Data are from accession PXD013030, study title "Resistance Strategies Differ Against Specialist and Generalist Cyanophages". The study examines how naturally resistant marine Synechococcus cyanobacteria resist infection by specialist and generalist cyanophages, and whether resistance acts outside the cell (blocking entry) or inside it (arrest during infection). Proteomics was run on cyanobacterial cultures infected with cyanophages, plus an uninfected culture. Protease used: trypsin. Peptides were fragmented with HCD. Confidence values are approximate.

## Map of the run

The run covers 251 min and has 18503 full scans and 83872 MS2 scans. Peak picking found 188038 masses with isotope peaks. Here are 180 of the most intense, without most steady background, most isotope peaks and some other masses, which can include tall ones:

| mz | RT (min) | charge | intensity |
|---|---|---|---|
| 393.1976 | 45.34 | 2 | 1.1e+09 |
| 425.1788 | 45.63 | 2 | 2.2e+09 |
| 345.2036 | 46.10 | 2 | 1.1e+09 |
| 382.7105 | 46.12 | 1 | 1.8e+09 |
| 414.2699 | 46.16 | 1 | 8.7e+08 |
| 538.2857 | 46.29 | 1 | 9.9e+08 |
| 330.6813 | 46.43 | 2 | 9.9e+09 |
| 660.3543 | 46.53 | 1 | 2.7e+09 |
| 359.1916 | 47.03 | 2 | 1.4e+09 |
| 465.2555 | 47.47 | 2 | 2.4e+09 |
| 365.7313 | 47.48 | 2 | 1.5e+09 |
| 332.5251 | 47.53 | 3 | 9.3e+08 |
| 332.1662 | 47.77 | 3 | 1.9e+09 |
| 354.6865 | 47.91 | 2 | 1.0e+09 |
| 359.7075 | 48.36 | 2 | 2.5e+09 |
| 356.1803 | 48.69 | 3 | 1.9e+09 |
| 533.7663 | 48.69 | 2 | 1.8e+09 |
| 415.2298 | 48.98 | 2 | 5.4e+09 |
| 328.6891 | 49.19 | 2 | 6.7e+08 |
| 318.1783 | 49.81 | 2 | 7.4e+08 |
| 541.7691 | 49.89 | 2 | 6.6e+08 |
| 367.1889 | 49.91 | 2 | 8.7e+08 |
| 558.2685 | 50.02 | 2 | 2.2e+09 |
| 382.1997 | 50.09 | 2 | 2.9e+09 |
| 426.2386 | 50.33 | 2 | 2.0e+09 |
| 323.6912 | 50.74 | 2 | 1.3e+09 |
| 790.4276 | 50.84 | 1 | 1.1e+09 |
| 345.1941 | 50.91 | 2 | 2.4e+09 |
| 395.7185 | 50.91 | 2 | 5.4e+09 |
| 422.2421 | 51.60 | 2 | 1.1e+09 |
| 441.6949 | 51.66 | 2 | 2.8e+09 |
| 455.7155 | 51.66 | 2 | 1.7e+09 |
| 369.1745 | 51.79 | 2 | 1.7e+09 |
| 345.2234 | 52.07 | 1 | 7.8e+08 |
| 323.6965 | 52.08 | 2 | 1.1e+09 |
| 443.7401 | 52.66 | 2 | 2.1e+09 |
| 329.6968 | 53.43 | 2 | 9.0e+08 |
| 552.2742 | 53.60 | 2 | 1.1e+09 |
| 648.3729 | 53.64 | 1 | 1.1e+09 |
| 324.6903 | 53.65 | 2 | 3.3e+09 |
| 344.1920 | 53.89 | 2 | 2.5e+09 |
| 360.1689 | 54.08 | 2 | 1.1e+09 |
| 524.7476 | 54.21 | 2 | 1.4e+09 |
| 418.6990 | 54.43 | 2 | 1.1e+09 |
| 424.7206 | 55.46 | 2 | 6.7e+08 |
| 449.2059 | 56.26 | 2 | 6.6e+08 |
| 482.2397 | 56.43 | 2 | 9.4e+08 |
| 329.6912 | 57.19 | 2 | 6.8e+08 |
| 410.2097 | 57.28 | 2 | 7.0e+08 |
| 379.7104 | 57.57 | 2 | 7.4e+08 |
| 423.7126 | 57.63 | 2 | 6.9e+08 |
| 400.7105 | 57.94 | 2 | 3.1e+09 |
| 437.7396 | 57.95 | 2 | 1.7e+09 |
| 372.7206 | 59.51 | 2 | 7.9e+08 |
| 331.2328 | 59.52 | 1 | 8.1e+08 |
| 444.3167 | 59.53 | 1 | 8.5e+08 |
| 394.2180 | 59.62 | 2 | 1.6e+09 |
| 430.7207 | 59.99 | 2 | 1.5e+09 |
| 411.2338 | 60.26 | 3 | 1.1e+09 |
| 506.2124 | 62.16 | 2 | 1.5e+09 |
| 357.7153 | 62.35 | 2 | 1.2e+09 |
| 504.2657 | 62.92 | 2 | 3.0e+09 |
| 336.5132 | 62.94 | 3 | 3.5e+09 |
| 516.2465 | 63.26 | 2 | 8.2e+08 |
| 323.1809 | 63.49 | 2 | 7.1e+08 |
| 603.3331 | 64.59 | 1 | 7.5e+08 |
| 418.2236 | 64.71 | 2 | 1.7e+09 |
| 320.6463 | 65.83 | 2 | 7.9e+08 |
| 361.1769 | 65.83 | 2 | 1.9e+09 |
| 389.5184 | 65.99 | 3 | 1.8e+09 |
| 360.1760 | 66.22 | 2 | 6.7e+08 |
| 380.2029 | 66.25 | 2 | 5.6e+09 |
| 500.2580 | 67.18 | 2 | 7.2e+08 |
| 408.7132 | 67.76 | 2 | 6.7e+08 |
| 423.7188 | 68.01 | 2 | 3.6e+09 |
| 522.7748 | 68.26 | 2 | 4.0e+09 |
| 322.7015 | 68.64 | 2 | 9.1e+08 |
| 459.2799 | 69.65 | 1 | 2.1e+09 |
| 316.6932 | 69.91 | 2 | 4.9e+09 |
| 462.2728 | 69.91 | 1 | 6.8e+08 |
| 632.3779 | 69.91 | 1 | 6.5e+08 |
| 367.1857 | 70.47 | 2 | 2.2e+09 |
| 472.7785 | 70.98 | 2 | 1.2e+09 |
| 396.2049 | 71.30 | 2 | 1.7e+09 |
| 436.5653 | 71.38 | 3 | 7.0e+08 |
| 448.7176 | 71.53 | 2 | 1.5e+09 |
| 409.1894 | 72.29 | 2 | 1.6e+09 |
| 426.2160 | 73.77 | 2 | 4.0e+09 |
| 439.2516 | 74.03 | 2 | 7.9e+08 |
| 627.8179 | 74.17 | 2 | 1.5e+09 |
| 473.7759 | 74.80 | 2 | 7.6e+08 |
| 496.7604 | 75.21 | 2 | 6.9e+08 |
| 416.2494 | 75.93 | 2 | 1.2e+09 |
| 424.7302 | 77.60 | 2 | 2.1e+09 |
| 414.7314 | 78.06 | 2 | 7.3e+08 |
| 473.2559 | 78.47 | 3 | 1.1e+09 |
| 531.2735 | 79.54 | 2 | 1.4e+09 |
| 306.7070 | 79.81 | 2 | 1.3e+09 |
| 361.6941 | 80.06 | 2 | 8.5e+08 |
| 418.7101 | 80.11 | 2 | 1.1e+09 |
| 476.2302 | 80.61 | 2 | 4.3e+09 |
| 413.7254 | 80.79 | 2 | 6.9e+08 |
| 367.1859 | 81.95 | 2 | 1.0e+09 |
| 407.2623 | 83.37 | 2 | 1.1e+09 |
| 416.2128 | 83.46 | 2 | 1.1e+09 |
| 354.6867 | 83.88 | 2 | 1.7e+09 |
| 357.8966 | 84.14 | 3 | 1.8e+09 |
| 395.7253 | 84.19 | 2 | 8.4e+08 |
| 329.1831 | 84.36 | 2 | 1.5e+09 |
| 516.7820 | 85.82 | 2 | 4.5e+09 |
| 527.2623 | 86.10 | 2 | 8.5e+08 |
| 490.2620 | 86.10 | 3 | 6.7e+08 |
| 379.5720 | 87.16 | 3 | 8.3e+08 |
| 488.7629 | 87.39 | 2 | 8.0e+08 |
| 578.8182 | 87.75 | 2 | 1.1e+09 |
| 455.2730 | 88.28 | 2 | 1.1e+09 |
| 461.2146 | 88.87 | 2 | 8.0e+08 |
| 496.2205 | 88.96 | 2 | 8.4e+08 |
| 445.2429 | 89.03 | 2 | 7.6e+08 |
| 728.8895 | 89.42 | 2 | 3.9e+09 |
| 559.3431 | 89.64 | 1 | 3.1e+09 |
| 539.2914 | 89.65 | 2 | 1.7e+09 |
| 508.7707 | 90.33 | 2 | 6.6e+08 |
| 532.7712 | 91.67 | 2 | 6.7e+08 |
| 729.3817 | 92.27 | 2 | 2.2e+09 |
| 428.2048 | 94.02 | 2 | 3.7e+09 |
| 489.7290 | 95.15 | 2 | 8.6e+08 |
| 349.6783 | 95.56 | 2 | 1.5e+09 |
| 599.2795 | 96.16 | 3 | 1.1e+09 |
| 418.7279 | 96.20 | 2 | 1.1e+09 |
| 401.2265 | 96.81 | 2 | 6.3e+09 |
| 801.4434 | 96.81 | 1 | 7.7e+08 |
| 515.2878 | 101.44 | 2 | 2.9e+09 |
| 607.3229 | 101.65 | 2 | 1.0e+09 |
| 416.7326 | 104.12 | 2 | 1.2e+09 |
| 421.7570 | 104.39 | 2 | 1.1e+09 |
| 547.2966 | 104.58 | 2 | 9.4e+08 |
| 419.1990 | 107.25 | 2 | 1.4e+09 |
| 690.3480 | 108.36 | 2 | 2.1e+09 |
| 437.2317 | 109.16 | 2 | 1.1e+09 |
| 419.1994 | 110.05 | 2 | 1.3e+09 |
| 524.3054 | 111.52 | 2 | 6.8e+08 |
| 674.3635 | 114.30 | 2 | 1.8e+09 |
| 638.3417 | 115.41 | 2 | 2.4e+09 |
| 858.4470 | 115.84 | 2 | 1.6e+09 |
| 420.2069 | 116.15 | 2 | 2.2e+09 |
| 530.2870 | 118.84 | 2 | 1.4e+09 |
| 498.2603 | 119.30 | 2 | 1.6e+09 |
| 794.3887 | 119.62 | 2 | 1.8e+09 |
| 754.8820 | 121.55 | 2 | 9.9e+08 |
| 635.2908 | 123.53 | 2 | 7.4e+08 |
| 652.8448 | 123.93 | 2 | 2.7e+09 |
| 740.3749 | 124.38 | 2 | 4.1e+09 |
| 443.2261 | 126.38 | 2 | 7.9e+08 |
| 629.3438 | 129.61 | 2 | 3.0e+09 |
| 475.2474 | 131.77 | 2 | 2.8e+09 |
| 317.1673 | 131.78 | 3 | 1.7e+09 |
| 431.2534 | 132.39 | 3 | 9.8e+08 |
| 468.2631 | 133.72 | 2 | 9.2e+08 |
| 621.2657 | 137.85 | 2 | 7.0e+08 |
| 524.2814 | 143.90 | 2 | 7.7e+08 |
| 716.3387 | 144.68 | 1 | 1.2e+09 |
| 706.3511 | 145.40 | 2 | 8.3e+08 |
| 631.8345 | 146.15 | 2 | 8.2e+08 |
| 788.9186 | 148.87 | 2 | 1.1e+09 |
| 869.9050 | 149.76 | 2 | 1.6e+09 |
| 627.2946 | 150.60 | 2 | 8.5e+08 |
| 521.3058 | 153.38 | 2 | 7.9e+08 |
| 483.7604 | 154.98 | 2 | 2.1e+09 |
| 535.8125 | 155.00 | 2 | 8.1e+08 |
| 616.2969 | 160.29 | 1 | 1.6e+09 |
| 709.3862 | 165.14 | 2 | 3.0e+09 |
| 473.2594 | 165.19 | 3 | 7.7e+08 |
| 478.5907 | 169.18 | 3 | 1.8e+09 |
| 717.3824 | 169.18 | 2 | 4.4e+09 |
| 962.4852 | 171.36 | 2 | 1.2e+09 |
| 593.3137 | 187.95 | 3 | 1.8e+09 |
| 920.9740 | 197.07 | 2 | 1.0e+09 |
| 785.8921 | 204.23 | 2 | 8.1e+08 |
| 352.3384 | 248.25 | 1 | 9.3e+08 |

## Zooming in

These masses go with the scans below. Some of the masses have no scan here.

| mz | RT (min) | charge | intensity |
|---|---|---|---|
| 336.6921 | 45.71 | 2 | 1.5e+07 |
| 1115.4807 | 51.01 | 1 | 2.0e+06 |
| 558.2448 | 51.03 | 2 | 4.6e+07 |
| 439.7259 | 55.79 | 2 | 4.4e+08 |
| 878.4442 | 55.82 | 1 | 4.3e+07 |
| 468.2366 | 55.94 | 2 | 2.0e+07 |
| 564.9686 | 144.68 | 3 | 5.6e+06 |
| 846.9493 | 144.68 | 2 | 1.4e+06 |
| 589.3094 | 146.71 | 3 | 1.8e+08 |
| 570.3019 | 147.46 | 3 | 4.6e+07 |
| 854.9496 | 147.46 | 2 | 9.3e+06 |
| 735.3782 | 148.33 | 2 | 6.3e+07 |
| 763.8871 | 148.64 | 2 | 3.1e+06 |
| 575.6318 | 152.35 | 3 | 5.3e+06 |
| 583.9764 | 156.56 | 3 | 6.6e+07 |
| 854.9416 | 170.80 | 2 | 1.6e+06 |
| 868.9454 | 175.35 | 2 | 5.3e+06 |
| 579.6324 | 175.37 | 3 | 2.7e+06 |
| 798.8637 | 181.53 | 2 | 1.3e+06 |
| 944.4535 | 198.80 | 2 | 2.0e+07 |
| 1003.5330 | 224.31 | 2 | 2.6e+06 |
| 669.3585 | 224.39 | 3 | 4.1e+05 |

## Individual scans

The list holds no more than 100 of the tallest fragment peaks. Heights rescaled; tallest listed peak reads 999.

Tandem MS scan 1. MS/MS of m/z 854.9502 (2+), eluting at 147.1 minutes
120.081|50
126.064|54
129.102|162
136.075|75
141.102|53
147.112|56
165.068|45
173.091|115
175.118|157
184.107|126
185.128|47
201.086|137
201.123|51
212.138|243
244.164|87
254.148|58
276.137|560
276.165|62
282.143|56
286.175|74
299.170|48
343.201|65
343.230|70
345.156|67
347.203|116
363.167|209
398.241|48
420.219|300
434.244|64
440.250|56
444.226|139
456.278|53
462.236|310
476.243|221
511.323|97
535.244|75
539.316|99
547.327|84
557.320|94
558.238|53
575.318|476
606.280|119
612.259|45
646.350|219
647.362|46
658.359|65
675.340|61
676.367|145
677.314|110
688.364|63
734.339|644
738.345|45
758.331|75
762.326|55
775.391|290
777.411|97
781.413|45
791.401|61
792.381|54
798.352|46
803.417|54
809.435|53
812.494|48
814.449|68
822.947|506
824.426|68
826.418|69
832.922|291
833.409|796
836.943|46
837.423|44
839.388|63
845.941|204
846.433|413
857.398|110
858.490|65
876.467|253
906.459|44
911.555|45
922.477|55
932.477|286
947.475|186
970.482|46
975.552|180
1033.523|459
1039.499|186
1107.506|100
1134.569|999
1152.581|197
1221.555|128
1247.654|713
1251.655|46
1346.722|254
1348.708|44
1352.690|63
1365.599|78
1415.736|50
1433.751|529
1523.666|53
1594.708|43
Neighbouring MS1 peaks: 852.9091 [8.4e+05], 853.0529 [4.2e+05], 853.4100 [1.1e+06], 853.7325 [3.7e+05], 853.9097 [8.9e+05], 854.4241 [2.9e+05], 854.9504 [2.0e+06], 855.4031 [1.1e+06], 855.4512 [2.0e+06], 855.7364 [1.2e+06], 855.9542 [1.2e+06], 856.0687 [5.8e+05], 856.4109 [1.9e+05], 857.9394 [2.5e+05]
Peak annotations: y1 +R at 175.118, y4 +SAS at 420.219, y5 +D at 535.244, y6 +A at 606.280, y7 +A at 677.314, y8 +G at 734.339, y9 +V at 833.409, y10 +V at 932.477, y11 +T at 1033.523, y12 +T at 1134.569, y13 +I at 1247.654, y14 +V at 1346.722, y15 +S at 1433.751, b2 +M(ox)K at 276.137, b3 +S at 363.167, b4 +V at 462.236, b5 +I at 575.318, b6 +T at 676.367, b7 +T at 777.411, b9 +VV at 975.552, y15-H2O at 1415.736, b2-CH4SO at 212.138, b3-CH4SO at 299.170, b3-H2O at 345.156, b4-CH4SO at 398.241, b4-H2O at 444.226, b5-CH4SO at 511.323, b6-H2O at 658.359, b9-CH4SO at 911.555, a4 at 434.244, a5 at 547.327, parent-CH4SO++ at 822.947, parent-H2O++ at 845.941, parent-NH3++ at 846.433, int(TV) at 201.123
Top candidate: M(ox)KSVITTVVGAADSASR
How sure: confident, 99%

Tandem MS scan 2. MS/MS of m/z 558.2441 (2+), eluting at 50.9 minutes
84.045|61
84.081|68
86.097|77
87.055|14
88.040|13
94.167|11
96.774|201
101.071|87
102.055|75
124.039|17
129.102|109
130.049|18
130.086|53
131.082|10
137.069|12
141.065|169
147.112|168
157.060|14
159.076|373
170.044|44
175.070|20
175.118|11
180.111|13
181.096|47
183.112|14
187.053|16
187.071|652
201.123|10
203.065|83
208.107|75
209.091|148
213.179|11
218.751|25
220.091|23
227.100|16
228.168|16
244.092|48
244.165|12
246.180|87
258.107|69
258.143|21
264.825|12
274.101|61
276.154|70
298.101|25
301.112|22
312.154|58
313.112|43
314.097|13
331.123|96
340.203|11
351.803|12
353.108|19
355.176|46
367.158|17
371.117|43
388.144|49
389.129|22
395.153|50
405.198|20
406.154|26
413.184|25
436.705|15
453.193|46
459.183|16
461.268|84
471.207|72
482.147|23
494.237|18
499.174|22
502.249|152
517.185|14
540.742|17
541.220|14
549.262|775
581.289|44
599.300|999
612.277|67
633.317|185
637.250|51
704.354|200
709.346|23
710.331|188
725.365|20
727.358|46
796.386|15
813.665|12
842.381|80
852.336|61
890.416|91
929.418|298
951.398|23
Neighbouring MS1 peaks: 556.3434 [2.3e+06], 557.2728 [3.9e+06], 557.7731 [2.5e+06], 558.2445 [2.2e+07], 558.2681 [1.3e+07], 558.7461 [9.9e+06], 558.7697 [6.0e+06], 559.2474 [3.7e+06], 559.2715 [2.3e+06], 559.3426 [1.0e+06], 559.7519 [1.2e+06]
Peak annotations: y1 +K at 147.112, y2 +E at 276.154, y3 +E at 405.198, y4 +P at 502.249, y5 +P at 599.300, y6 +Q at 727.358, y7 +D at 842.381, y8 +S at 929.418, b2 +GE at 187.071, b3 +S at 274.101, b4 +D at 389.129, b5 +Q at 517.185, y1-H2O at 129.102, y1-NH3 at 130.086, y2-H2O at 258.143, y5-H2O at 581.289, y6-H2O at 709.346, y6-NH3 at 710.331, y6-H2O++ at 355.176, y7-NH3++ at 413.184, b4-H2O at 371.117, b5-H2O at 499.174, a2 at 159.076, int(SD-CO) at 175.070, int(SD) at 203.065, int(PE-H2O) at 209.091, int(PE) at 227.100, int(DQ) at 244.092, int(SDQ-H2O) at 313.112, int(SDQ) at 331.123, int(PPEE) at 453.193, Imm-E-H2O at 84.045, Imm-K-NH3 at 84.081, Imm-D at 88.040, Imm-Q at 101.071, Imm-E at 102.055
Top candidate: GESDQPPEEK
How sure: confident, 99%

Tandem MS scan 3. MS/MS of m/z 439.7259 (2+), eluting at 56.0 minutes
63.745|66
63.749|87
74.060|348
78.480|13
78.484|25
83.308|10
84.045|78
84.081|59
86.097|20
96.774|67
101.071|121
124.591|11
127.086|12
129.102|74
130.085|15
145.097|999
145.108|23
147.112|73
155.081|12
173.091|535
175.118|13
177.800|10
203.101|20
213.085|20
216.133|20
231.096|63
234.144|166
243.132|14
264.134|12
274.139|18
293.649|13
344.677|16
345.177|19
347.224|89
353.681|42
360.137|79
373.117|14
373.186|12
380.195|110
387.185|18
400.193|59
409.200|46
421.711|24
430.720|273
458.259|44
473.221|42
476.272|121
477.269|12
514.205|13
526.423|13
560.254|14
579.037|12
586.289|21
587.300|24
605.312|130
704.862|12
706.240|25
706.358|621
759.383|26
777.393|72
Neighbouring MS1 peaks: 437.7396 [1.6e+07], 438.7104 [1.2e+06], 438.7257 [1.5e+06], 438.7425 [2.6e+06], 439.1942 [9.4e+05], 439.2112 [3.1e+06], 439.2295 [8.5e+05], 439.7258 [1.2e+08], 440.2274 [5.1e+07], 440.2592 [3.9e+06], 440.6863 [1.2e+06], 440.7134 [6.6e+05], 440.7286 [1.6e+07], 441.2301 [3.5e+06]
Peak annotations: y1 +K at 147.112, y2 +S at 234.144, y3 +L at 347.224, y4 +E at 476.272, y5 +E at 605.312, y6 +T at 706.358, y6++ at 353.681, y7 +A at 777.393, b2 +TA at 173.091, b3 +T at 274.139, y1-H2O at 129.102, y1-NH3 at 130.085, y2-H2O at 216.133, y4-H2O at 458.259, y5-H2O at 587.300, y6-H2O++ at 344.677, y7-H2O at 759.383, y7-H2O++ at 380.195, b2-H2O at 155.081, b5-H2O at 514.205, a1 at 74.060, a2 at 145.097, parent-H2O++ at 430.720, int(TE-CO) at 203.101, int(TE-H2O) at 213.085, int(TE) at 231.096, int(EL) at 243.132, int(TEE) at 360.137, int(TEEL) at 473.221, Imm-E-H2O at 84.045, Imm-K-NH3 at 84.081, Imm-L/I at 86.097
Top candidate: TATEELSK
How sure: confident, 99%

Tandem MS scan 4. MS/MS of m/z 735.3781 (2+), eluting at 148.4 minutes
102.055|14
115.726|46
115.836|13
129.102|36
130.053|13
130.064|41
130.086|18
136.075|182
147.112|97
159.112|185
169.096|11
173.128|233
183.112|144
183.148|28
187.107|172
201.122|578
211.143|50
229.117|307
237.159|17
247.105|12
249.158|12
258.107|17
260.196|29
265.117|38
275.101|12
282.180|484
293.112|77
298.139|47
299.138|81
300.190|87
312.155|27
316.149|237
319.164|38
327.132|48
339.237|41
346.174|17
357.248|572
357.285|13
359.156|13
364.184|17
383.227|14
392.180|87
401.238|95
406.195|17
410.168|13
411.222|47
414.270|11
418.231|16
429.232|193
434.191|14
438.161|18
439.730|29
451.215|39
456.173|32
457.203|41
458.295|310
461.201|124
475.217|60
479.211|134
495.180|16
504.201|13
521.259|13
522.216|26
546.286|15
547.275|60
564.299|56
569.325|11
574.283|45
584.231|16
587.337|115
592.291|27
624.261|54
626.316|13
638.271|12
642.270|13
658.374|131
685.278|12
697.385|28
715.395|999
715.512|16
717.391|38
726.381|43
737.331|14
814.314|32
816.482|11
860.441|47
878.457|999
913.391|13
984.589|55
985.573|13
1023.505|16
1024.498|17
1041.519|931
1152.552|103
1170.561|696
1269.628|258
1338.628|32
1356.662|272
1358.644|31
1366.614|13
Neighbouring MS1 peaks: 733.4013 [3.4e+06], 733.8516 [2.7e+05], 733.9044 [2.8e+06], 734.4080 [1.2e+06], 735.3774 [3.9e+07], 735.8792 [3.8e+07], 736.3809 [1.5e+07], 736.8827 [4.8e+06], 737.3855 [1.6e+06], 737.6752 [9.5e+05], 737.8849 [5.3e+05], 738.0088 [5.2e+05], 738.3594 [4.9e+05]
Peak annotations: y1 +K at 147.112, y2 +L at 260.196, y3 +P at 357.248, y4 +T at 458.295, y5 +E at 587.337, y6 +A at 658.374, y7 +G at 715.395, y8 +Y at 878.457, y8++ at 439.730, y9 +Y at 1041.519, y9++ at 521.259, y10 +E at 1170.561, y11 +V at 1269.628, y12 +S at 1356.662, b2 +IS at 201.122, b3 +V at 300.190, b4 +E at 429.232, b5 +Y at 592.291, y1-H2O at 129.102, y1-NH3 at 130.086, y3-H2O at 339.237, y5-H2O at 569.325, y7-H2O at 697.385, y8-H2O at 860.441, y9-H2O at 1023.505, y9-NH3 at 1024.498, y10-H2O at 1152.552, y11-H2O++ at 626.316, b2-H2O at 183.112, b3-H2O at 282.180, b4-H2O at 411.222, b5-H2O at 574.283, a2 at 173.128, a4 at 401.238, a5 at 564.299, int(SV-CO) at 159.112, int(SV-H2O) at 169.096, int(PL-CO) at 183.148, int(SV) at 187.107, int(PL) at 211.143, int(VE) at 229.117, int(GAE) at 258.107, int(EY-CO) at 265.117, int(EY-H2O) at 275.101, int(EY) at 293.112, int(SVE-H2O) at 298.139, int(YY-CO) at 299.138, int(SVE) at 316.149, int(YY) at 327.132, int(GAET) at 359.156, int(VEY) at 392.180, int(EYY-H2O) at 438.161, int(EYY) at 456.173, int(SVEY) at 479.211, Imm-E at 102.055, Imm-Y at 136.075
Top candidate: ISVEYYGAETPLK
How sure: confident, 99%

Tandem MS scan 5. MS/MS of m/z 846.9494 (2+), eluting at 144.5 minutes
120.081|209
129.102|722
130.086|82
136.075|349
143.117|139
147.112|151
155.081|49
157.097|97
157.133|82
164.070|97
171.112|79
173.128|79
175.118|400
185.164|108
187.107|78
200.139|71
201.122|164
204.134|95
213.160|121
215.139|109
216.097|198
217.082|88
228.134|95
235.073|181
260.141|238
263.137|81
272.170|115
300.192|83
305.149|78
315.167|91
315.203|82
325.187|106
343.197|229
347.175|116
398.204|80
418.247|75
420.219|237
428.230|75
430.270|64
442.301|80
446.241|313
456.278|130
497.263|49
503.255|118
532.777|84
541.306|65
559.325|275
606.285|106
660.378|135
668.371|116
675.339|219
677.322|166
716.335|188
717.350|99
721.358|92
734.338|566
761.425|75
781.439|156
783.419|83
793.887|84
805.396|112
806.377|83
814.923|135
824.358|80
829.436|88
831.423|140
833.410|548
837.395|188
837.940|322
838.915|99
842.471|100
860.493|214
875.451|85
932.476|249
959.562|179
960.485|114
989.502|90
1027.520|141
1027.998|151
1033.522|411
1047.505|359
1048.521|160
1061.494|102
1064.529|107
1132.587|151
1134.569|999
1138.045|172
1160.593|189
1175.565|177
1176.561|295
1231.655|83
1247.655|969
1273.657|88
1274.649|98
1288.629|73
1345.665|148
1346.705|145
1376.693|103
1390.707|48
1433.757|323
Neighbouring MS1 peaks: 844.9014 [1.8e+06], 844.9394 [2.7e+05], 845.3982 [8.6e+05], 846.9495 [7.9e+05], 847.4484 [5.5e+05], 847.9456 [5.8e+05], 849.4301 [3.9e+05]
Relative to scan 1, this peptide measures about 16.00 Da lighter. Shared peaks include scan 1's y8, y9, y10, y11, y12, y13, y14 and y15. Moved by the same mass: scan 1's b2 to 260.141, b3 to 347.175, b4 to 446.241, b5 to 559.325, b6 to 660.378.
Peak annotations: y1 +R at 175.118, y4 +SAS at 420.219, y6 +AD at 606.285, y7 +A at 677.322, y8 +G at 734.338, y9 +V at 833.410, y10 +V at 932.476, y11 +T at 1033.522, y12 +T at 1134.569, y13 +I at 1247.655, y14 +V at 1346.705, y15 +S at 1433.757, y16++ +K at 781.439, b2 +MK at 260.141, b3 +S at 347.175, b4 +V at 446.241, b5 +I at 559.325, b6 +T at 660.378, b7 +T at 761.425, b8 +V at 860.493, b9 +V at 959.562, b13 at 1273.657, y8-H2O at 716.335, b4-H2O at 428.230, b5-H2O at 541.306, b8-H2O at 842.471, a4 at 418.247, parent-H2O++ at 837.940, int(VG-CO) at 129.102, int(VG) at 157.097, int(TV-CO) at 173.128, int(VI-CO) at 185.164, int(SV) at 187.107, int(TV) at 201.122, int(VI) at 213.160, int(IT) at 215.139, int(VGA) at 228.134, int(SVI) at 300.192, int(KSV) at 315.203
Top candidate: MKSVITTVVGAADSASR
How sure: confident, 99%

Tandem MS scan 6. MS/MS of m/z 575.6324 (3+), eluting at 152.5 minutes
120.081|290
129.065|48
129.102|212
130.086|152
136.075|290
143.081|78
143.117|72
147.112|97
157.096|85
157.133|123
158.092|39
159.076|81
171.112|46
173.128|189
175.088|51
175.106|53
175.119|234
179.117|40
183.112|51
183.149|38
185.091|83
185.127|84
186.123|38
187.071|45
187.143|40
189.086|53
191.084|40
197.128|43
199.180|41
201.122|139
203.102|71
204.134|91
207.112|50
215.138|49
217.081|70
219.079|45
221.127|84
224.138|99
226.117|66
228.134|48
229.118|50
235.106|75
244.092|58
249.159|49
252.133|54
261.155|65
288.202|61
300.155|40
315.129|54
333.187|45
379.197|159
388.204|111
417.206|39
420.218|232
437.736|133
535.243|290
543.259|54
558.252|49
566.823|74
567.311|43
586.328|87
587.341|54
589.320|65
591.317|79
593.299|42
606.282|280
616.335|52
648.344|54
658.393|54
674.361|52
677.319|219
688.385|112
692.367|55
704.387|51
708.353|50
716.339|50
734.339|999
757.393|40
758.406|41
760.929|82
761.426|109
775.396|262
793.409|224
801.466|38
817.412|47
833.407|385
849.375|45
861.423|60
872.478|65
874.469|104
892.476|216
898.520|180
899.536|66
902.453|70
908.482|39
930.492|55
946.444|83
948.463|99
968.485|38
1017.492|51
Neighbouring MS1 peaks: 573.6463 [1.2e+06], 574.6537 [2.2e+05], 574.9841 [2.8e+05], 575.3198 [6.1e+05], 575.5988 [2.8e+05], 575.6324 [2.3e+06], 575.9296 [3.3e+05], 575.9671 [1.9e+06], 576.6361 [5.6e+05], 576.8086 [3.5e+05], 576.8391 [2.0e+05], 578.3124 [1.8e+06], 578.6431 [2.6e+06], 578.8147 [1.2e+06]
Against scan 5, this peptide measures about 31.99 Da heavier. The peaks in common include that scan's y1, y4, y6, y7, y8 and y9. Shifted by that mass: scan 5's b5 to 591.317, b6 to 692.367, b7 to 793.409, b8 to 892.476.
Peak annotations: y1 +R at 175.119, y3 +AS at 333.187, y4 +S at 420.218, y5 +D at 535.243, y6 +A at 606.282, y7 +A at 677.319, y8 +G at 734.339, y9 +V at 833.407, y9++ at 417.206, b5 at 591.317, b6 +T at 692.367, b7 +T at 793.409, b8 +V at 892.476, y1-NH3 at 158.092, b7-H2O at 775.396, b7-H2O++ at 388.204, b8-H2O at 874.469, b8-H2O++ at 437.736, int(GA) at 129.065, int(VG-CO) at 129.102, int(AA) at 143.081, int(VG) at 157.096, int(SA) at 159.076, int(TV-CO) at 173.128, int(TT-CO) at 175.106, int(TV-H2O) at 183.112, int(TT-H2O) at 185.091, int(AD) at 187.071, int(IT-CO) at 187.143, int(IT-H2O) at 197.128, int(TV) at 201.122, int(TT) at 203.102, int(IT) at 215.138, int(VGA) at 228.134, int(GAAD) at 315.129
Top candidate: M(diox)KSVITTVVGAADSASR
How sure: likely, 80%

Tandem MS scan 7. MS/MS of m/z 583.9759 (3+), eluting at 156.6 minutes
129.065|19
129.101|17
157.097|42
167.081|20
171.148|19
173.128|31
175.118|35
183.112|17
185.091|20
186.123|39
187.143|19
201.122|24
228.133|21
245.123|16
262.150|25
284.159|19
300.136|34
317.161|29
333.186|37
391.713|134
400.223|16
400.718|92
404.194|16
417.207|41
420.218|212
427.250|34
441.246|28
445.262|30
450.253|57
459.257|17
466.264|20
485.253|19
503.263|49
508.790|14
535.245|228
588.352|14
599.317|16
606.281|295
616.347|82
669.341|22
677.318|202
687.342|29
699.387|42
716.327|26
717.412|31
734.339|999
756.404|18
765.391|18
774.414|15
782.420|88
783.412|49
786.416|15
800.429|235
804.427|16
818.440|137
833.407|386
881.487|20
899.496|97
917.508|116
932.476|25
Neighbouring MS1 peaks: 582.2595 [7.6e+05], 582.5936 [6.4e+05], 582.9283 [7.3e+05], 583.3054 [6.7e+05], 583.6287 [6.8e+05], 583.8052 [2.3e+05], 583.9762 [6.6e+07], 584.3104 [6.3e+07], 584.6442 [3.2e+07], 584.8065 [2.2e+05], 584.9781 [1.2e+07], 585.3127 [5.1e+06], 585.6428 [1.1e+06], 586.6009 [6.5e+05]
Peak annotations: y1 +R at 175.118, y2 +S at 262.150, y3 +A at 333.186, y4 +S at 420.218, y5 +D at 535.245, y6 +A at 606.281, y7 +A at 677.318, y8 +G at 734.339, y9 +V at 833.407, y9++ at 417.207, y10 +V at 932.476, b2 +MK(cam) at 317.161, b3 +S at 404.194, b4 +V at 503.263, b5 +I at 616.347, b7 +TT at 818.440, b8 +V at 917.508, b8++ at 459.257, b9++ +V at 508.790, y2-NH3 at 245.123, y8-H2O at 716.327, b2-NH3 at 300.136, b4-H2O at 485.253, b5-NH3 at 599.317, b6-H2O at 699.387, b7-H2O at 800.429, b7-H2O++ at 400.718, b8-H2O at 899.496, b8-H2O++ at 450.253, a5 at 588.352, int(GA) at 129.065, int(VG-CO) at 129.101, int(VG) at 157.097, int(TV-CO) at 173.128, int(TV-H2O) at 183.112, int(TV) at 201.122, int(VGA) at 228.133
Top candidate: MK(cam)SVITTVVGAADSASR
How sure: unlikely, 35%
Could also be: (cam)-MKSVITTVVGAADSASR - unlikely, 35%

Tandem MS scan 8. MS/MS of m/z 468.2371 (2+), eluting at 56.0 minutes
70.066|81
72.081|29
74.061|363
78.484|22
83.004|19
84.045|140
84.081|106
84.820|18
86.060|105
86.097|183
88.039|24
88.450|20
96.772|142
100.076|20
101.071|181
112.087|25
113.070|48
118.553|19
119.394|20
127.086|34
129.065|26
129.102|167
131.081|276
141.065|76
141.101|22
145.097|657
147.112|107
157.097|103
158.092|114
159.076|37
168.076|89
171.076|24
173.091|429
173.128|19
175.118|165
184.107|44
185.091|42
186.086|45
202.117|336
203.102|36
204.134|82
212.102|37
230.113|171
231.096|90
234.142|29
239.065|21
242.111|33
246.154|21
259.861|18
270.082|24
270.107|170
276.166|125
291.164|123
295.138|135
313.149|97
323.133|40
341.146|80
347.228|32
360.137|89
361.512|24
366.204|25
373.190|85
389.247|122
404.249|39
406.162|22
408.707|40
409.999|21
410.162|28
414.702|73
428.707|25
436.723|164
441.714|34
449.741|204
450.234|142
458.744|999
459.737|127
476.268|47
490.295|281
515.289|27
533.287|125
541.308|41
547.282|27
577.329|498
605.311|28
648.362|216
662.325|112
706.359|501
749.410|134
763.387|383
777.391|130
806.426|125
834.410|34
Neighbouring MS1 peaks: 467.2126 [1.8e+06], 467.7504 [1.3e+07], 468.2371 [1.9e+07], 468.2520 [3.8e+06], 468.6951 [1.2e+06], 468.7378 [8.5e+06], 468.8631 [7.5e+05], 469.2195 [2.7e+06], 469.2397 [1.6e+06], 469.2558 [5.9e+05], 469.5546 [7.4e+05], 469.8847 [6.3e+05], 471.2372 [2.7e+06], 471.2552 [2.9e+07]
Relative to scan 3, the neutral mass is about 57.02 Da heavier. The peaks in common include that scan's y1, y2, y3, y4, y5, y6 and y7. Shifted by that mass: scan 3's b2 to 230.113.
Peak annotations: y1 +K at 147.112, y2 +S at 234.142, y3 +L at 347.228, y4 +E at 476.268, y5 +E at 605.311, y6 +T at 706.359, y7 +A at 777.391, b1 +(cam)-T at 159.076, b2 +A at 230.113, y1-H2O at 129.102, b2-H2O at 212.102, b3-H2O at 313.149, a1 at 131.081, a2 at 202.117, Imm-T at 74.061, Imm-E-H2O at 84.045, Imm-K-NH3 at 84.081, Imm-L/I at 86.097
Top candidate: (cam)-TATEELSK
How sure: likely, 75%

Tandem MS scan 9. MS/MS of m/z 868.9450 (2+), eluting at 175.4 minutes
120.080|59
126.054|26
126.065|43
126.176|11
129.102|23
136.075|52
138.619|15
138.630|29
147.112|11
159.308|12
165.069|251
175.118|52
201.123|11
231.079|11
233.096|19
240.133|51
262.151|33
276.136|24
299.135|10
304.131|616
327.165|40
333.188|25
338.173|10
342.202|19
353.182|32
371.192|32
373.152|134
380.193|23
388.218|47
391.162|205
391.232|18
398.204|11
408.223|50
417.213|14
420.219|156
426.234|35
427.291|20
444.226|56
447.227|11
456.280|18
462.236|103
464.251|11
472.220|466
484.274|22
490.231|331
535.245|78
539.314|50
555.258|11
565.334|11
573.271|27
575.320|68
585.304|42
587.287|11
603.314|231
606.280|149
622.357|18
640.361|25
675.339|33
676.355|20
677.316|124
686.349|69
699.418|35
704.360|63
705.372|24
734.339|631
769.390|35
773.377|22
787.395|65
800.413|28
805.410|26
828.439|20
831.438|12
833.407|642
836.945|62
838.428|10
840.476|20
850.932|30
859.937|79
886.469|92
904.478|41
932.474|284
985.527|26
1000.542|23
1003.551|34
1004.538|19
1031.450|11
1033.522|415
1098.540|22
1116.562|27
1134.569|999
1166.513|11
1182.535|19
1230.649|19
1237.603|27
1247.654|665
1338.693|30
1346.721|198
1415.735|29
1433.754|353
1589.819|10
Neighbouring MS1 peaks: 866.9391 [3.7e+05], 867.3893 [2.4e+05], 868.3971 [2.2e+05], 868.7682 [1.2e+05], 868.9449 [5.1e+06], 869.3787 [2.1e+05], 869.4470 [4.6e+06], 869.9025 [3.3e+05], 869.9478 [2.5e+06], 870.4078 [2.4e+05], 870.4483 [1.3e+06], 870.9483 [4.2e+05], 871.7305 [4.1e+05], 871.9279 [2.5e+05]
Against scan 1, the neutral mass is about 27.99 Da heavier. Recurring here: that scan's y8, y9, y10, y11, y12, y13, y14 and y15. Shifted by that mass: that scan's b2 to 304.131, b3 to 391.162, b4 to 490.231, b5 to 603.314, b6 to 704.360.
Peak annotations: y1 +R at 175.118, y2 +S at 262.151, y3 +A at 333.188, y4 +S at 420.219, y5 +D at 535.245, y6 +A at 606.280, y7 +A at 677.316, y8 +G at 734.339, y9 +V at 833.407, y10 +V at 932.474, y11 +T at 1033.522, y12 +T at 1134.569, y13 +I at 1247.654, y14 +V at 1346.721, y15 +S at 1433.754, b2 +M(ox)K(fo) at 304.131, b3 +S at 391.162, b4 +V at 490.231, b5 +I at 603.314, b6 +T at 704.360, b7 +T at 805.410, b8 +V at 904.478, b9 +V at 1003.551, y12-H2O at 1116.562, y15-H2O at 1415.735, b2-CH4SO at 240.133, b3-CH4SO at 327.165, b3-H2O at 373.152, b4-CH4SO at 426.234, b4-H2O at 472.220, b5-CH4SO at 539.314, b5-H2O at 585.304, b6-CH4SO at 640.361, b6-H2O at 686.349, b7-H2O at 787.395, b8-CH4SO at 840.476, b8-H2O at 886.469, b8-NH3++ at 444.226, b9-H2O at 985.527, b16-NH3++ at 773.377, a2 at 276.136, a4 at 462.236, a5 at 575.320, parent-CH4SO++ at 836.945, parent-H2O++ at 859.937, int(TV) at 201.123, int(K(fo)SVI) at 456.280
Top candidate: M(ox)K(fo)SVITTVVGAADSASR
How sure: probable, 90%

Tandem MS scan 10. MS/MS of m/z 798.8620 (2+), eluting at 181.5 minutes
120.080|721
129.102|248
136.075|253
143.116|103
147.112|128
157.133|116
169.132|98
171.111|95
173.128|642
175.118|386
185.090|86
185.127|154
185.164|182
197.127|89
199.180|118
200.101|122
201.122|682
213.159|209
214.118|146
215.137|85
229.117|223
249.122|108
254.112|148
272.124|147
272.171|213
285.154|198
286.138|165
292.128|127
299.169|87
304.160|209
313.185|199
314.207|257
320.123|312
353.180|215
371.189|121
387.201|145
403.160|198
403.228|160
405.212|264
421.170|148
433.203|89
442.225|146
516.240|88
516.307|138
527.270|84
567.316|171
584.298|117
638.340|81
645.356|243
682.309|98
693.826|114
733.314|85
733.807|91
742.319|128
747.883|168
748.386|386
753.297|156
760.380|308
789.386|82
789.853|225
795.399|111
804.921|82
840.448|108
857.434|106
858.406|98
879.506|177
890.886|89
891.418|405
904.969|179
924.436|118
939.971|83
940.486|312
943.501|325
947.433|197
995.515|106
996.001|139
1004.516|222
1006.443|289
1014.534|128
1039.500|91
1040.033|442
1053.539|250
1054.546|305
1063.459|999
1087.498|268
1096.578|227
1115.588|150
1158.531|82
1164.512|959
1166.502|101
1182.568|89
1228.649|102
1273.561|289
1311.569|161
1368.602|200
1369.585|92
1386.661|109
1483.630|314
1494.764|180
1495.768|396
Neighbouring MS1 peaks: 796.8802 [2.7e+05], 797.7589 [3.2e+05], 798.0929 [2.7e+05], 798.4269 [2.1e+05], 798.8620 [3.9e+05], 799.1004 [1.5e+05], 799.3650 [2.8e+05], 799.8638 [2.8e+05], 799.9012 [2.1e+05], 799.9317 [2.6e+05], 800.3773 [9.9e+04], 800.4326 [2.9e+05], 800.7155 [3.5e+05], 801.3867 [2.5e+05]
Peak annotations: y1 +R at 175.118, y2 +E at 304.160, y3 +V at 403.228, y4 +L at 516.307, y5 +E at 645.356, y6 +D at 760.380, y7 +M at 891.418, y8 +D at 1006.443, y9 +G at 1063.459, y10 +T at 1164.512, y11 +F at 1311.569, y12 +G at 1368.602, y13 +N(deam) at 1483.630, y13++ at 742.319, b2 +IN(deam) at 229.117, b3 +G at 286.138, b4 +F at 433.203, y13-H2O++ at 733.314, y13-NH3++ at 733.807, b5-H2O at 516.240, a2 at 201.122, a4 at 405.212, parent-H2O++ at 789.853, int(N(deam)GF) at 320.123, int(N(deam)GFT) at 421.170, Imm-F at 120.080
Top candidate: IN(deam)GFTGDMDELVER
How sure: confident, 99%

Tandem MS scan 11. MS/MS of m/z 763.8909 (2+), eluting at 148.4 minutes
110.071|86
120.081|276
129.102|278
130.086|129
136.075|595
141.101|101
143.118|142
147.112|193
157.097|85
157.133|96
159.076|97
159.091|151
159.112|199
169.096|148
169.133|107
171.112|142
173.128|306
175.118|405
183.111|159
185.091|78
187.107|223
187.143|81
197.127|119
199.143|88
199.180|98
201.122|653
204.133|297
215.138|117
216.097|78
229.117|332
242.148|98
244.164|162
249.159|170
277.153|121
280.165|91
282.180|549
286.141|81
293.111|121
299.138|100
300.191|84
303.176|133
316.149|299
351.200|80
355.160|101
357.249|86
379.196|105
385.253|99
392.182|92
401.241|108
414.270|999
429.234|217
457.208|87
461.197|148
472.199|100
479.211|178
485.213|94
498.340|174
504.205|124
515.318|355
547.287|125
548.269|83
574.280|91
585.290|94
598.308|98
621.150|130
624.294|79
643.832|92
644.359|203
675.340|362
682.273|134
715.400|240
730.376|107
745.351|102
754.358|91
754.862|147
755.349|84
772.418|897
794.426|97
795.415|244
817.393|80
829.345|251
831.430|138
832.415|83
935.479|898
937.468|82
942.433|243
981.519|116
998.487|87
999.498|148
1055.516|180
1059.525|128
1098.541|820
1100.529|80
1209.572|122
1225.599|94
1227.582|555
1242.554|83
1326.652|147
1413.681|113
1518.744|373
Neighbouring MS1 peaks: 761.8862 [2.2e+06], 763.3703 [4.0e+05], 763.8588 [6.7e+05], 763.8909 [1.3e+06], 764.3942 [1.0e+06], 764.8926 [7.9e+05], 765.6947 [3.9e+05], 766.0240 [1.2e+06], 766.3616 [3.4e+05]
Peak annotations: y1 +K(cam) at 204.133, y3 +PL at 414.270, y4 +T at 515.318, y5 +E at 644.359, y6 +A at 715.400, y7 +G at 772.418, y8 +Y at 935.479, y9 +Y at 1098.541, y10 +E at 1227.582, y11 +V at 1326.652, y12 +S at 1413.681, b2 +IS at 201.122, b3 +V at 300.191, b4 +E at 429.234, y1-NH3 at 187.107, y10-H2O at 1209.572, b2-H2O at 183.111, b3-H2O at 282.180, b5-H2O at 574.280, a2 at 173.128, int(VE) at 229.117, int(EY) at 293.111, int(SVE) at 316.149, int(VEY) at 392.182, int(SVEY) at 479.211, Imm-Y at 136.075
Top candidate: ISVEYYGAETPLK(cam)
How sure: possible, 45%

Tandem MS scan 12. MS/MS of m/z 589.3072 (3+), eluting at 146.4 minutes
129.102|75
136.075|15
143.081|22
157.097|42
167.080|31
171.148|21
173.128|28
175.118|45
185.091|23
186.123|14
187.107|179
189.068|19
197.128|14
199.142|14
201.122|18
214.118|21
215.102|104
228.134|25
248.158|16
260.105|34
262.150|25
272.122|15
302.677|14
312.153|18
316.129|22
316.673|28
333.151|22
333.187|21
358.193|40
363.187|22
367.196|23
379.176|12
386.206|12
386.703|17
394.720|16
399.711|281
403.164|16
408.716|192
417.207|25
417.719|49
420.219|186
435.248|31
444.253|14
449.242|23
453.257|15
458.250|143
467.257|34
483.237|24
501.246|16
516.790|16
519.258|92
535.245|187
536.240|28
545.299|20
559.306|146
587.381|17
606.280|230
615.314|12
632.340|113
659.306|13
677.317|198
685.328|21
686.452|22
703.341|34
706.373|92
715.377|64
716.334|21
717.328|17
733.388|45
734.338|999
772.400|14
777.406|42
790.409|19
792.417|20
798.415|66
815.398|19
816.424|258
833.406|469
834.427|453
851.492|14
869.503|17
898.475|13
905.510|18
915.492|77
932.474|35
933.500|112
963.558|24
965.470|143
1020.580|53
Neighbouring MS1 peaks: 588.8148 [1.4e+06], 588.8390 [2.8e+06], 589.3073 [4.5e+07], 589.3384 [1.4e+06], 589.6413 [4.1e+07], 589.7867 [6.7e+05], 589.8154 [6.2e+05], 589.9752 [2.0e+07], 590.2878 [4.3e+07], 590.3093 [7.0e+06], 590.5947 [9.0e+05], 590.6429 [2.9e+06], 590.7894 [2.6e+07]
Peak annotations: y1 +R at 175.118, y2 +S at 262.150, y3 +A at 333.187, y4 +S at 420.219, y5 +D at 535.245, y6 +A at 606.280, y7 +A at 677.317, y8 +G at 734.338, y9 +V at 833.406, y9++ at 417.207, y10 +V at 932.474, b2++ +(cam)-M(ox)K at 167.080, b4 +SV at 519.258, b5 +I at 632.340, b5++ at 316.673, b6 +T at 733.388, b6++ at 367.196, b7 +T at 834.427, b7++ at 417.719, b8 +V at 933.500, b8++ at 467.257, b9++ +V at 516.790, b10++ +G at 545.299, y7-H2O at 659.306, y8-H2O at 716.334, y9-H2O at 815.398, b2-NH3 at 316.129, b3-NH3 at 403.164, b4-H2O at 501.246, b5-NH3 at 615.314, b6-H2O at 715.377, b6-H2O++ at 358.193, b7-H2O at 816.424, b7-H2O++ at 408.716, b8-CH4SO at 869.503, b8-H2O at 915.492, b8-H2O++ at 458.250, a8 at 905.510, int(VG-CO) at 129.102, int(AA) at 143.081, int(VG) at 157.097, int(VV-CO) at 171.148, int(TV-CO) at 173.128, int(SV) at 187.107, int(VV) at 199.142, int(TV) at 201.122, int(VGA) at 228.134
Top candidate: (cam)-M(ox)KSVITTVVGAADSASR
How sure: possible, 40%
Could also be: M(ox)K(cam)SVITTVVGAADSASR - unlikely, 35%

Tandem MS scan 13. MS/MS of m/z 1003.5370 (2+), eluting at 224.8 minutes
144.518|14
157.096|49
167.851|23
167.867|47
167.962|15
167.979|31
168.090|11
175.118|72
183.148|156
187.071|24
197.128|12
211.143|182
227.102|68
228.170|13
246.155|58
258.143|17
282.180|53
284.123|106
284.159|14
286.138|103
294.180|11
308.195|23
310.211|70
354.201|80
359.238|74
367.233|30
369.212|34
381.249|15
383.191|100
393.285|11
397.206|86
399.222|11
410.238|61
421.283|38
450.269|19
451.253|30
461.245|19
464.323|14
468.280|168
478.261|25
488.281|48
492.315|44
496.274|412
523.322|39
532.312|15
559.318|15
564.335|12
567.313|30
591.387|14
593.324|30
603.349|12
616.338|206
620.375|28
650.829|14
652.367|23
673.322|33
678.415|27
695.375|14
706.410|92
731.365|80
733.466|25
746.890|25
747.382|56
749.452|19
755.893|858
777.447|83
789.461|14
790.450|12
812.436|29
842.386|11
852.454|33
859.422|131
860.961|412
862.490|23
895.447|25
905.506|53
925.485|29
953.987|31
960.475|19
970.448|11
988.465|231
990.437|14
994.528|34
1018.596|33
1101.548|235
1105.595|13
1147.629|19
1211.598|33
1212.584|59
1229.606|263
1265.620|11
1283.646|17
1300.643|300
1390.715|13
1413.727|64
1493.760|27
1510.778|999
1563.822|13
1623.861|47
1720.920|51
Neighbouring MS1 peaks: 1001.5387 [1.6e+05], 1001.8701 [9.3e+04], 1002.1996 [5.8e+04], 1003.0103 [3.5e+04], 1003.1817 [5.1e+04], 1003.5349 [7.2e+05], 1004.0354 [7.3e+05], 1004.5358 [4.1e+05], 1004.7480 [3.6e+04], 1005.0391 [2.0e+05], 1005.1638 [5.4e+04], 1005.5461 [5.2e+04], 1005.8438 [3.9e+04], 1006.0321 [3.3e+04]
Peak annotations: y1 +R at 175.118, y2 +A at 246.155, y3 +L at 359.238, y4 +E at 488.281, y5 +A at 559.318, y6 +G at 616.338, y7 +D at 731.365, y8 +Q at 859.422, y9 +E at 988.465, y10 +L at 1101.548, y11 +Q at 1229.606, y12 +A at 1300.643, y12++ at 650.829, y13 +L at 1413.727, y14 +P at 1510.778, y14++ at 755.893, y15 +L at 1623.861, y15++ at 812.436, y16 +P at 1720.920, y16++ at 860.961, y17++ +E at 925.485, y18++ +G at 953.987, b2 +VG at 157.096, b3 +E at 286.138, b4 +P at 383.191, b5 +L at 496.274, b6 +P at 593.324, b7 +L at 706.410, b8 +A at 777.447, b9 +Q at 905.506, b10 +L at 1018.596, b11 +E at 1147.629, b13 +QD at 1390.715, y9-H2O at 970.448, y11-H2O at 1211.598, y11-NH3 at 1212.584, y14-NH3 at 1493.760, y14-H2O++ at 746.890, y14-NH3++ at 747.382, y16-NH3++ at 852.454, b5-H2O at 478.261, a3 at 258.143, a5 at 468.280, a7 at 678.415, a8 at 749.452, parent-H2O++ at 994.528, int(PL-CO) at 183.148, int(GE) at 187.071, int(PL) at 211.143, int(EP) at 227.102, int(PLA) at 282.180, int(GEP) at 284.123, int(PLP) at 308.195, int(GEPL) at 397.206, int(PLAQ) at 410.238, int(PLPLA) at 492.315, int(PLAQL) at 523.322, int(PLPLAQ) at 620.375, int(PLAQLE) at 652.367
Top candidate: VGEPLPLAQLEQDGAELAR
How sure: probable, 90%

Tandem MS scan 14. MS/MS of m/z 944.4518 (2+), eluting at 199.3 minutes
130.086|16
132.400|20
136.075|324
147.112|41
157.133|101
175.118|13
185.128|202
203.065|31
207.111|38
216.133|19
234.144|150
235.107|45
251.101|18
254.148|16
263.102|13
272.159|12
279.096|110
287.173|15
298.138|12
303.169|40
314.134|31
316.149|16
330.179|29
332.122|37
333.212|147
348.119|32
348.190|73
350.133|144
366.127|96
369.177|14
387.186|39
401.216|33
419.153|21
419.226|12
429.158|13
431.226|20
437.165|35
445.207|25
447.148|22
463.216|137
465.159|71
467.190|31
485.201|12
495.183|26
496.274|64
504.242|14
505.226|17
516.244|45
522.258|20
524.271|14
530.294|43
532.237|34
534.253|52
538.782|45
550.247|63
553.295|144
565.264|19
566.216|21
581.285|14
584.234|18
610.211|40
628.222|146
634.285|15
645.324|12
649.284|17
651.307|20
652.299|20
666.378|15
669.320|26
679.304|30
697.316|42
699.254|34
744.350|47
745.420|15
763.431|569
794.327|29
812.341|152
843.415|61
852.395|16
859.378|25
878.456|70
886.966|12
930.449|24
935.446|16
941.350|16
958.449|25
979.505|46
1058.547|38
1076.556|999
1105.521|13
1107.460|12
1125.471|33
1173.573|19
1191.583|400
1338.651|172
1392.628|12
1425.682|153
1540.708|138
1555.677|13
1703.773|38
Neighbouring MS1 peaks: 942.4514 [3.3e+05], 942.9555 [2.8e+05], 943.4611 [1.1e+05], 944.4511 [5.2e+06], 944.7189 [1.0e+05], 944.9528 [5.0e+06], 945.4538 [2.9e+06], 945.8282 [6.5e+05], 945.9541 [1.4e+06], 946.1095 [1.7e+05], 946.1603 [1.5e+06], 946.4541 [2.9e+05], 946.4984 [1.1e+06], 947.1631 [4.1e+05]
Peak annotations: y1 +K at 147.112, y2 +S at 234.144, y3 +V at 333.212, y4 +Y at 496.274, y5 +G at 553.295, y6 +L at 666.378, y7 +P at 763.431, y8 +D at 878.456, y9 +T at 979.505, y10 +P at 1076.556, y10++ at 538.782, y11 +D at 1191.583, y12 +F at 1338.651, y13 +S at 1425.682, y14 +D at 1540.708, y15 +Y at 1703.773, y15++ at 852.395, b2 +LA at 185.128, b3 +Y at 348.190, b4 +D at 463.216, b5 +S at 550.247, b6 +F at 697.316, b7 +D at 812.341, b10 +PTD at 1125.471, b13 +PLG at 1392.628, b14 +Y at 1555.677, y1-NH3 at 130.086, y2-H2O at 216.133, y7-H2O at 745.420, y10-H2O at 1058.547, y11-H2O at 1173.573, b3-H2O at 330.179, b4-H2O at 445.207, b5-H2O at 532.237, b6-H2O at 679.304, b7-H2O at 794.327, b10-H2O at 1107.460, a2 at 157.133, a6 at 669.320, parent-H2O++ at 935.446, int(DS) at 203.065, int(AY-CO) at 207.111, int(AY) at 235.107, int(YD-CO) at 251.101, int(FD) at 263.102, int(YD) at 279.096, int(DPT) at 314.134, int(YDS-H2O) at 348.119, int(AYD) at 350.133, int(YDS) at 366.127, int(DPTD) at 429.158, int(PLGY) at 431.226, int(AYDS) at 437.165, int(DSFD) at 465.159, int(PTDPL) at 524.271, int(PLGYV) at 530.294, Imm-Y at 136.075
Top candidate: LAYDSFDPTDPLGYVSK
How sure: confident, 99%

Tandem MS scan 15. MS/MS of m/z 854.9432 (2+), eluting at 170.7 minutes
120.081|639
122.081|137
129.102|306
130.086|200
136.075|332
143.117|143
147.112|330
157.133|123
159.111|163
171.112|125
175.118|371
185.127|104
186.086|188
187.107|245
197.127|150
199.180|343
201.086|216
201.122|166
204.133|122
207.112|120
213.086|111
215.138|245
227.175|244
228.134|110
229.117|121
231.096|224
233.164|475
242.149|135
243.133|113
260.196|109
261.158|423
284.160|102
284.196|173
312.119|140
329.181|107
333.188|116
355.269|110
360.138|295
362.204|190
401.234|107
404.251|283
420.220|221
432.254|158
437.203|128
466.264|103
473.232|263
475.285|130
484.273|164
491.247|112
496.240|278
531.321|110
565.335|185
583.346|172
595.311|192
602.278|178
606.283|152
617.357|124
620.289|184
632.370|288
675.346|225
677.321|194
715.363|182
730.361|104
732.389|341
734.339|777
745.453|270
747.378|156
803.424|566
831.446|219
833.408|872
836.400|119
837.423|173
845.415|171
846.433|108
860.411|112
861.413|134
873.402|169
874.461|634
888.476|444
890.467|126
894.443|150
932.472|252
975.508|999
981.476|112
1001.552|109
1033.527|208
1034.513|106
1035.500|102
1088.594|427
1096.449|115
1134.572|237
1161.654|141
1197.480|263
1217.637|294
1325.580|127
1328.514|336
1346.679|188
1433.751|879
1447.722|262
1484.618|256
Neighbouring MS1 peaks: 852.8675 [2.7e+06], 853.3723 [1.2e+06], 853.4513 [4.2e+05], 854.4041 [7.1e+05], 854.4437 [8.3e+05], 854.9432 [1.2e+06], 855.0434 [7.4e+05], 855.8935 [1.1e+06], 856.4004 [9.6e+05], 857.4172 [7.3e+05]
Same precursor as scan 1, but 24 min later. The peaks in common include scan 1's y6, y7, y8, y9, y10, y11, y12 and y15.
Peak annotations: y1 +R at 175.118, y3 +AS at 333.188, y4 +S at 420.220, y6 +AD at 606.283, y7 +A at 677.321, y8 +G at 734.339, y9 +V at 833.408, y10 +V at 932.472, y11 +T at 1033.527, y12 +T at 1134.572, y15 +SVI at 1433.751, b15 at 1447.722, b15-H2O++ at 715.363, parent-NH3++ at 846.433, int(VGA) at 228.134
Top candidate: M(ox)KSVITTVVGAADSASR
How sure: confident, 99%

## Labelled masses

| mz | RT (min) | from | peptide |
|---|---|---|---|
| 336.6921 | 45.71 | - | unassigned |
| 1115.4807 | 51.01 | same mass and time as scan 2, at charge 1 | GESDQPPEEK |
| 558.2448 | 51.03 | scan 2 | GESDQPPEEK |
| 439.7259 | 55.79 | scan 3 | TATEELSK |
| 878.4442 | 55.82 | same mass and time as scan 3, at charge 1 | TATEELSK |
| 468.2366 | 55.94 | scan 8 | (cam)-TATEELSK (uncertain) |
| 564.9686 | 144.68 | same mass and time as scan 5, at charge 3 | MKSVITTVVGAADSASR |
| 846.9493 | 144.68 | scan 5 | MKSVITTVVGAADSASR |
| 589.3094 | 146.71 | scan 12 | (cam)-M(ox)KSVITTVVGAADSASR (only a guess) |
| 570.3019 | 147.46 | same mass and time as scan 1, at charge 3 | M(ox)KSVITTVVGAADSASR |
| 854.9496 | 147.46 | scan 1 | M(ox)KSVITTVVGAADSASR |
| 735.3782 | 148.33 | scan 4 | ISVEYYGAETPLK |
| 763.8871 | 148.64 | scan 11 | ISVEYYGAETPLK(cam) (only a guess) |
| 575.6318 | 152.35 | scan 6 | M(diox)KSVITTVVGAADSASR (uncertain) |
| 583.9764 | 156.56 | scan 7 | MK(cam)SVITTVVGAADSASR (only a guess) |
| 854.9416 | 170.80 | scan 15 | M(ox)KSVITTVVGAADSASR |
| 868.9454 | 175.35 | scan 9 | M(ox)K(fo)SVITTVVGAADSASR |
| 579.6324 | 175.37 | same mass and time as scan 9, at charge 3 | M(ox)K(fo)SVITTVVGAADSASR |
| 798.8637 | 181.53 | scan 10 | IN(deam)GFTGDMDELVER |
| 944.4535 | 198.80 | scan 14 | LAYDSFDPTDPLGYVSK |
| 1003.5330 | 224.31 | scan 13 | VGEPLPLAQLEQDGAELAR |
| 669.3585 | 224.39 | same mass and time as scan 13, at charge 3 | VGEPLPLAQLEQDGAELAR |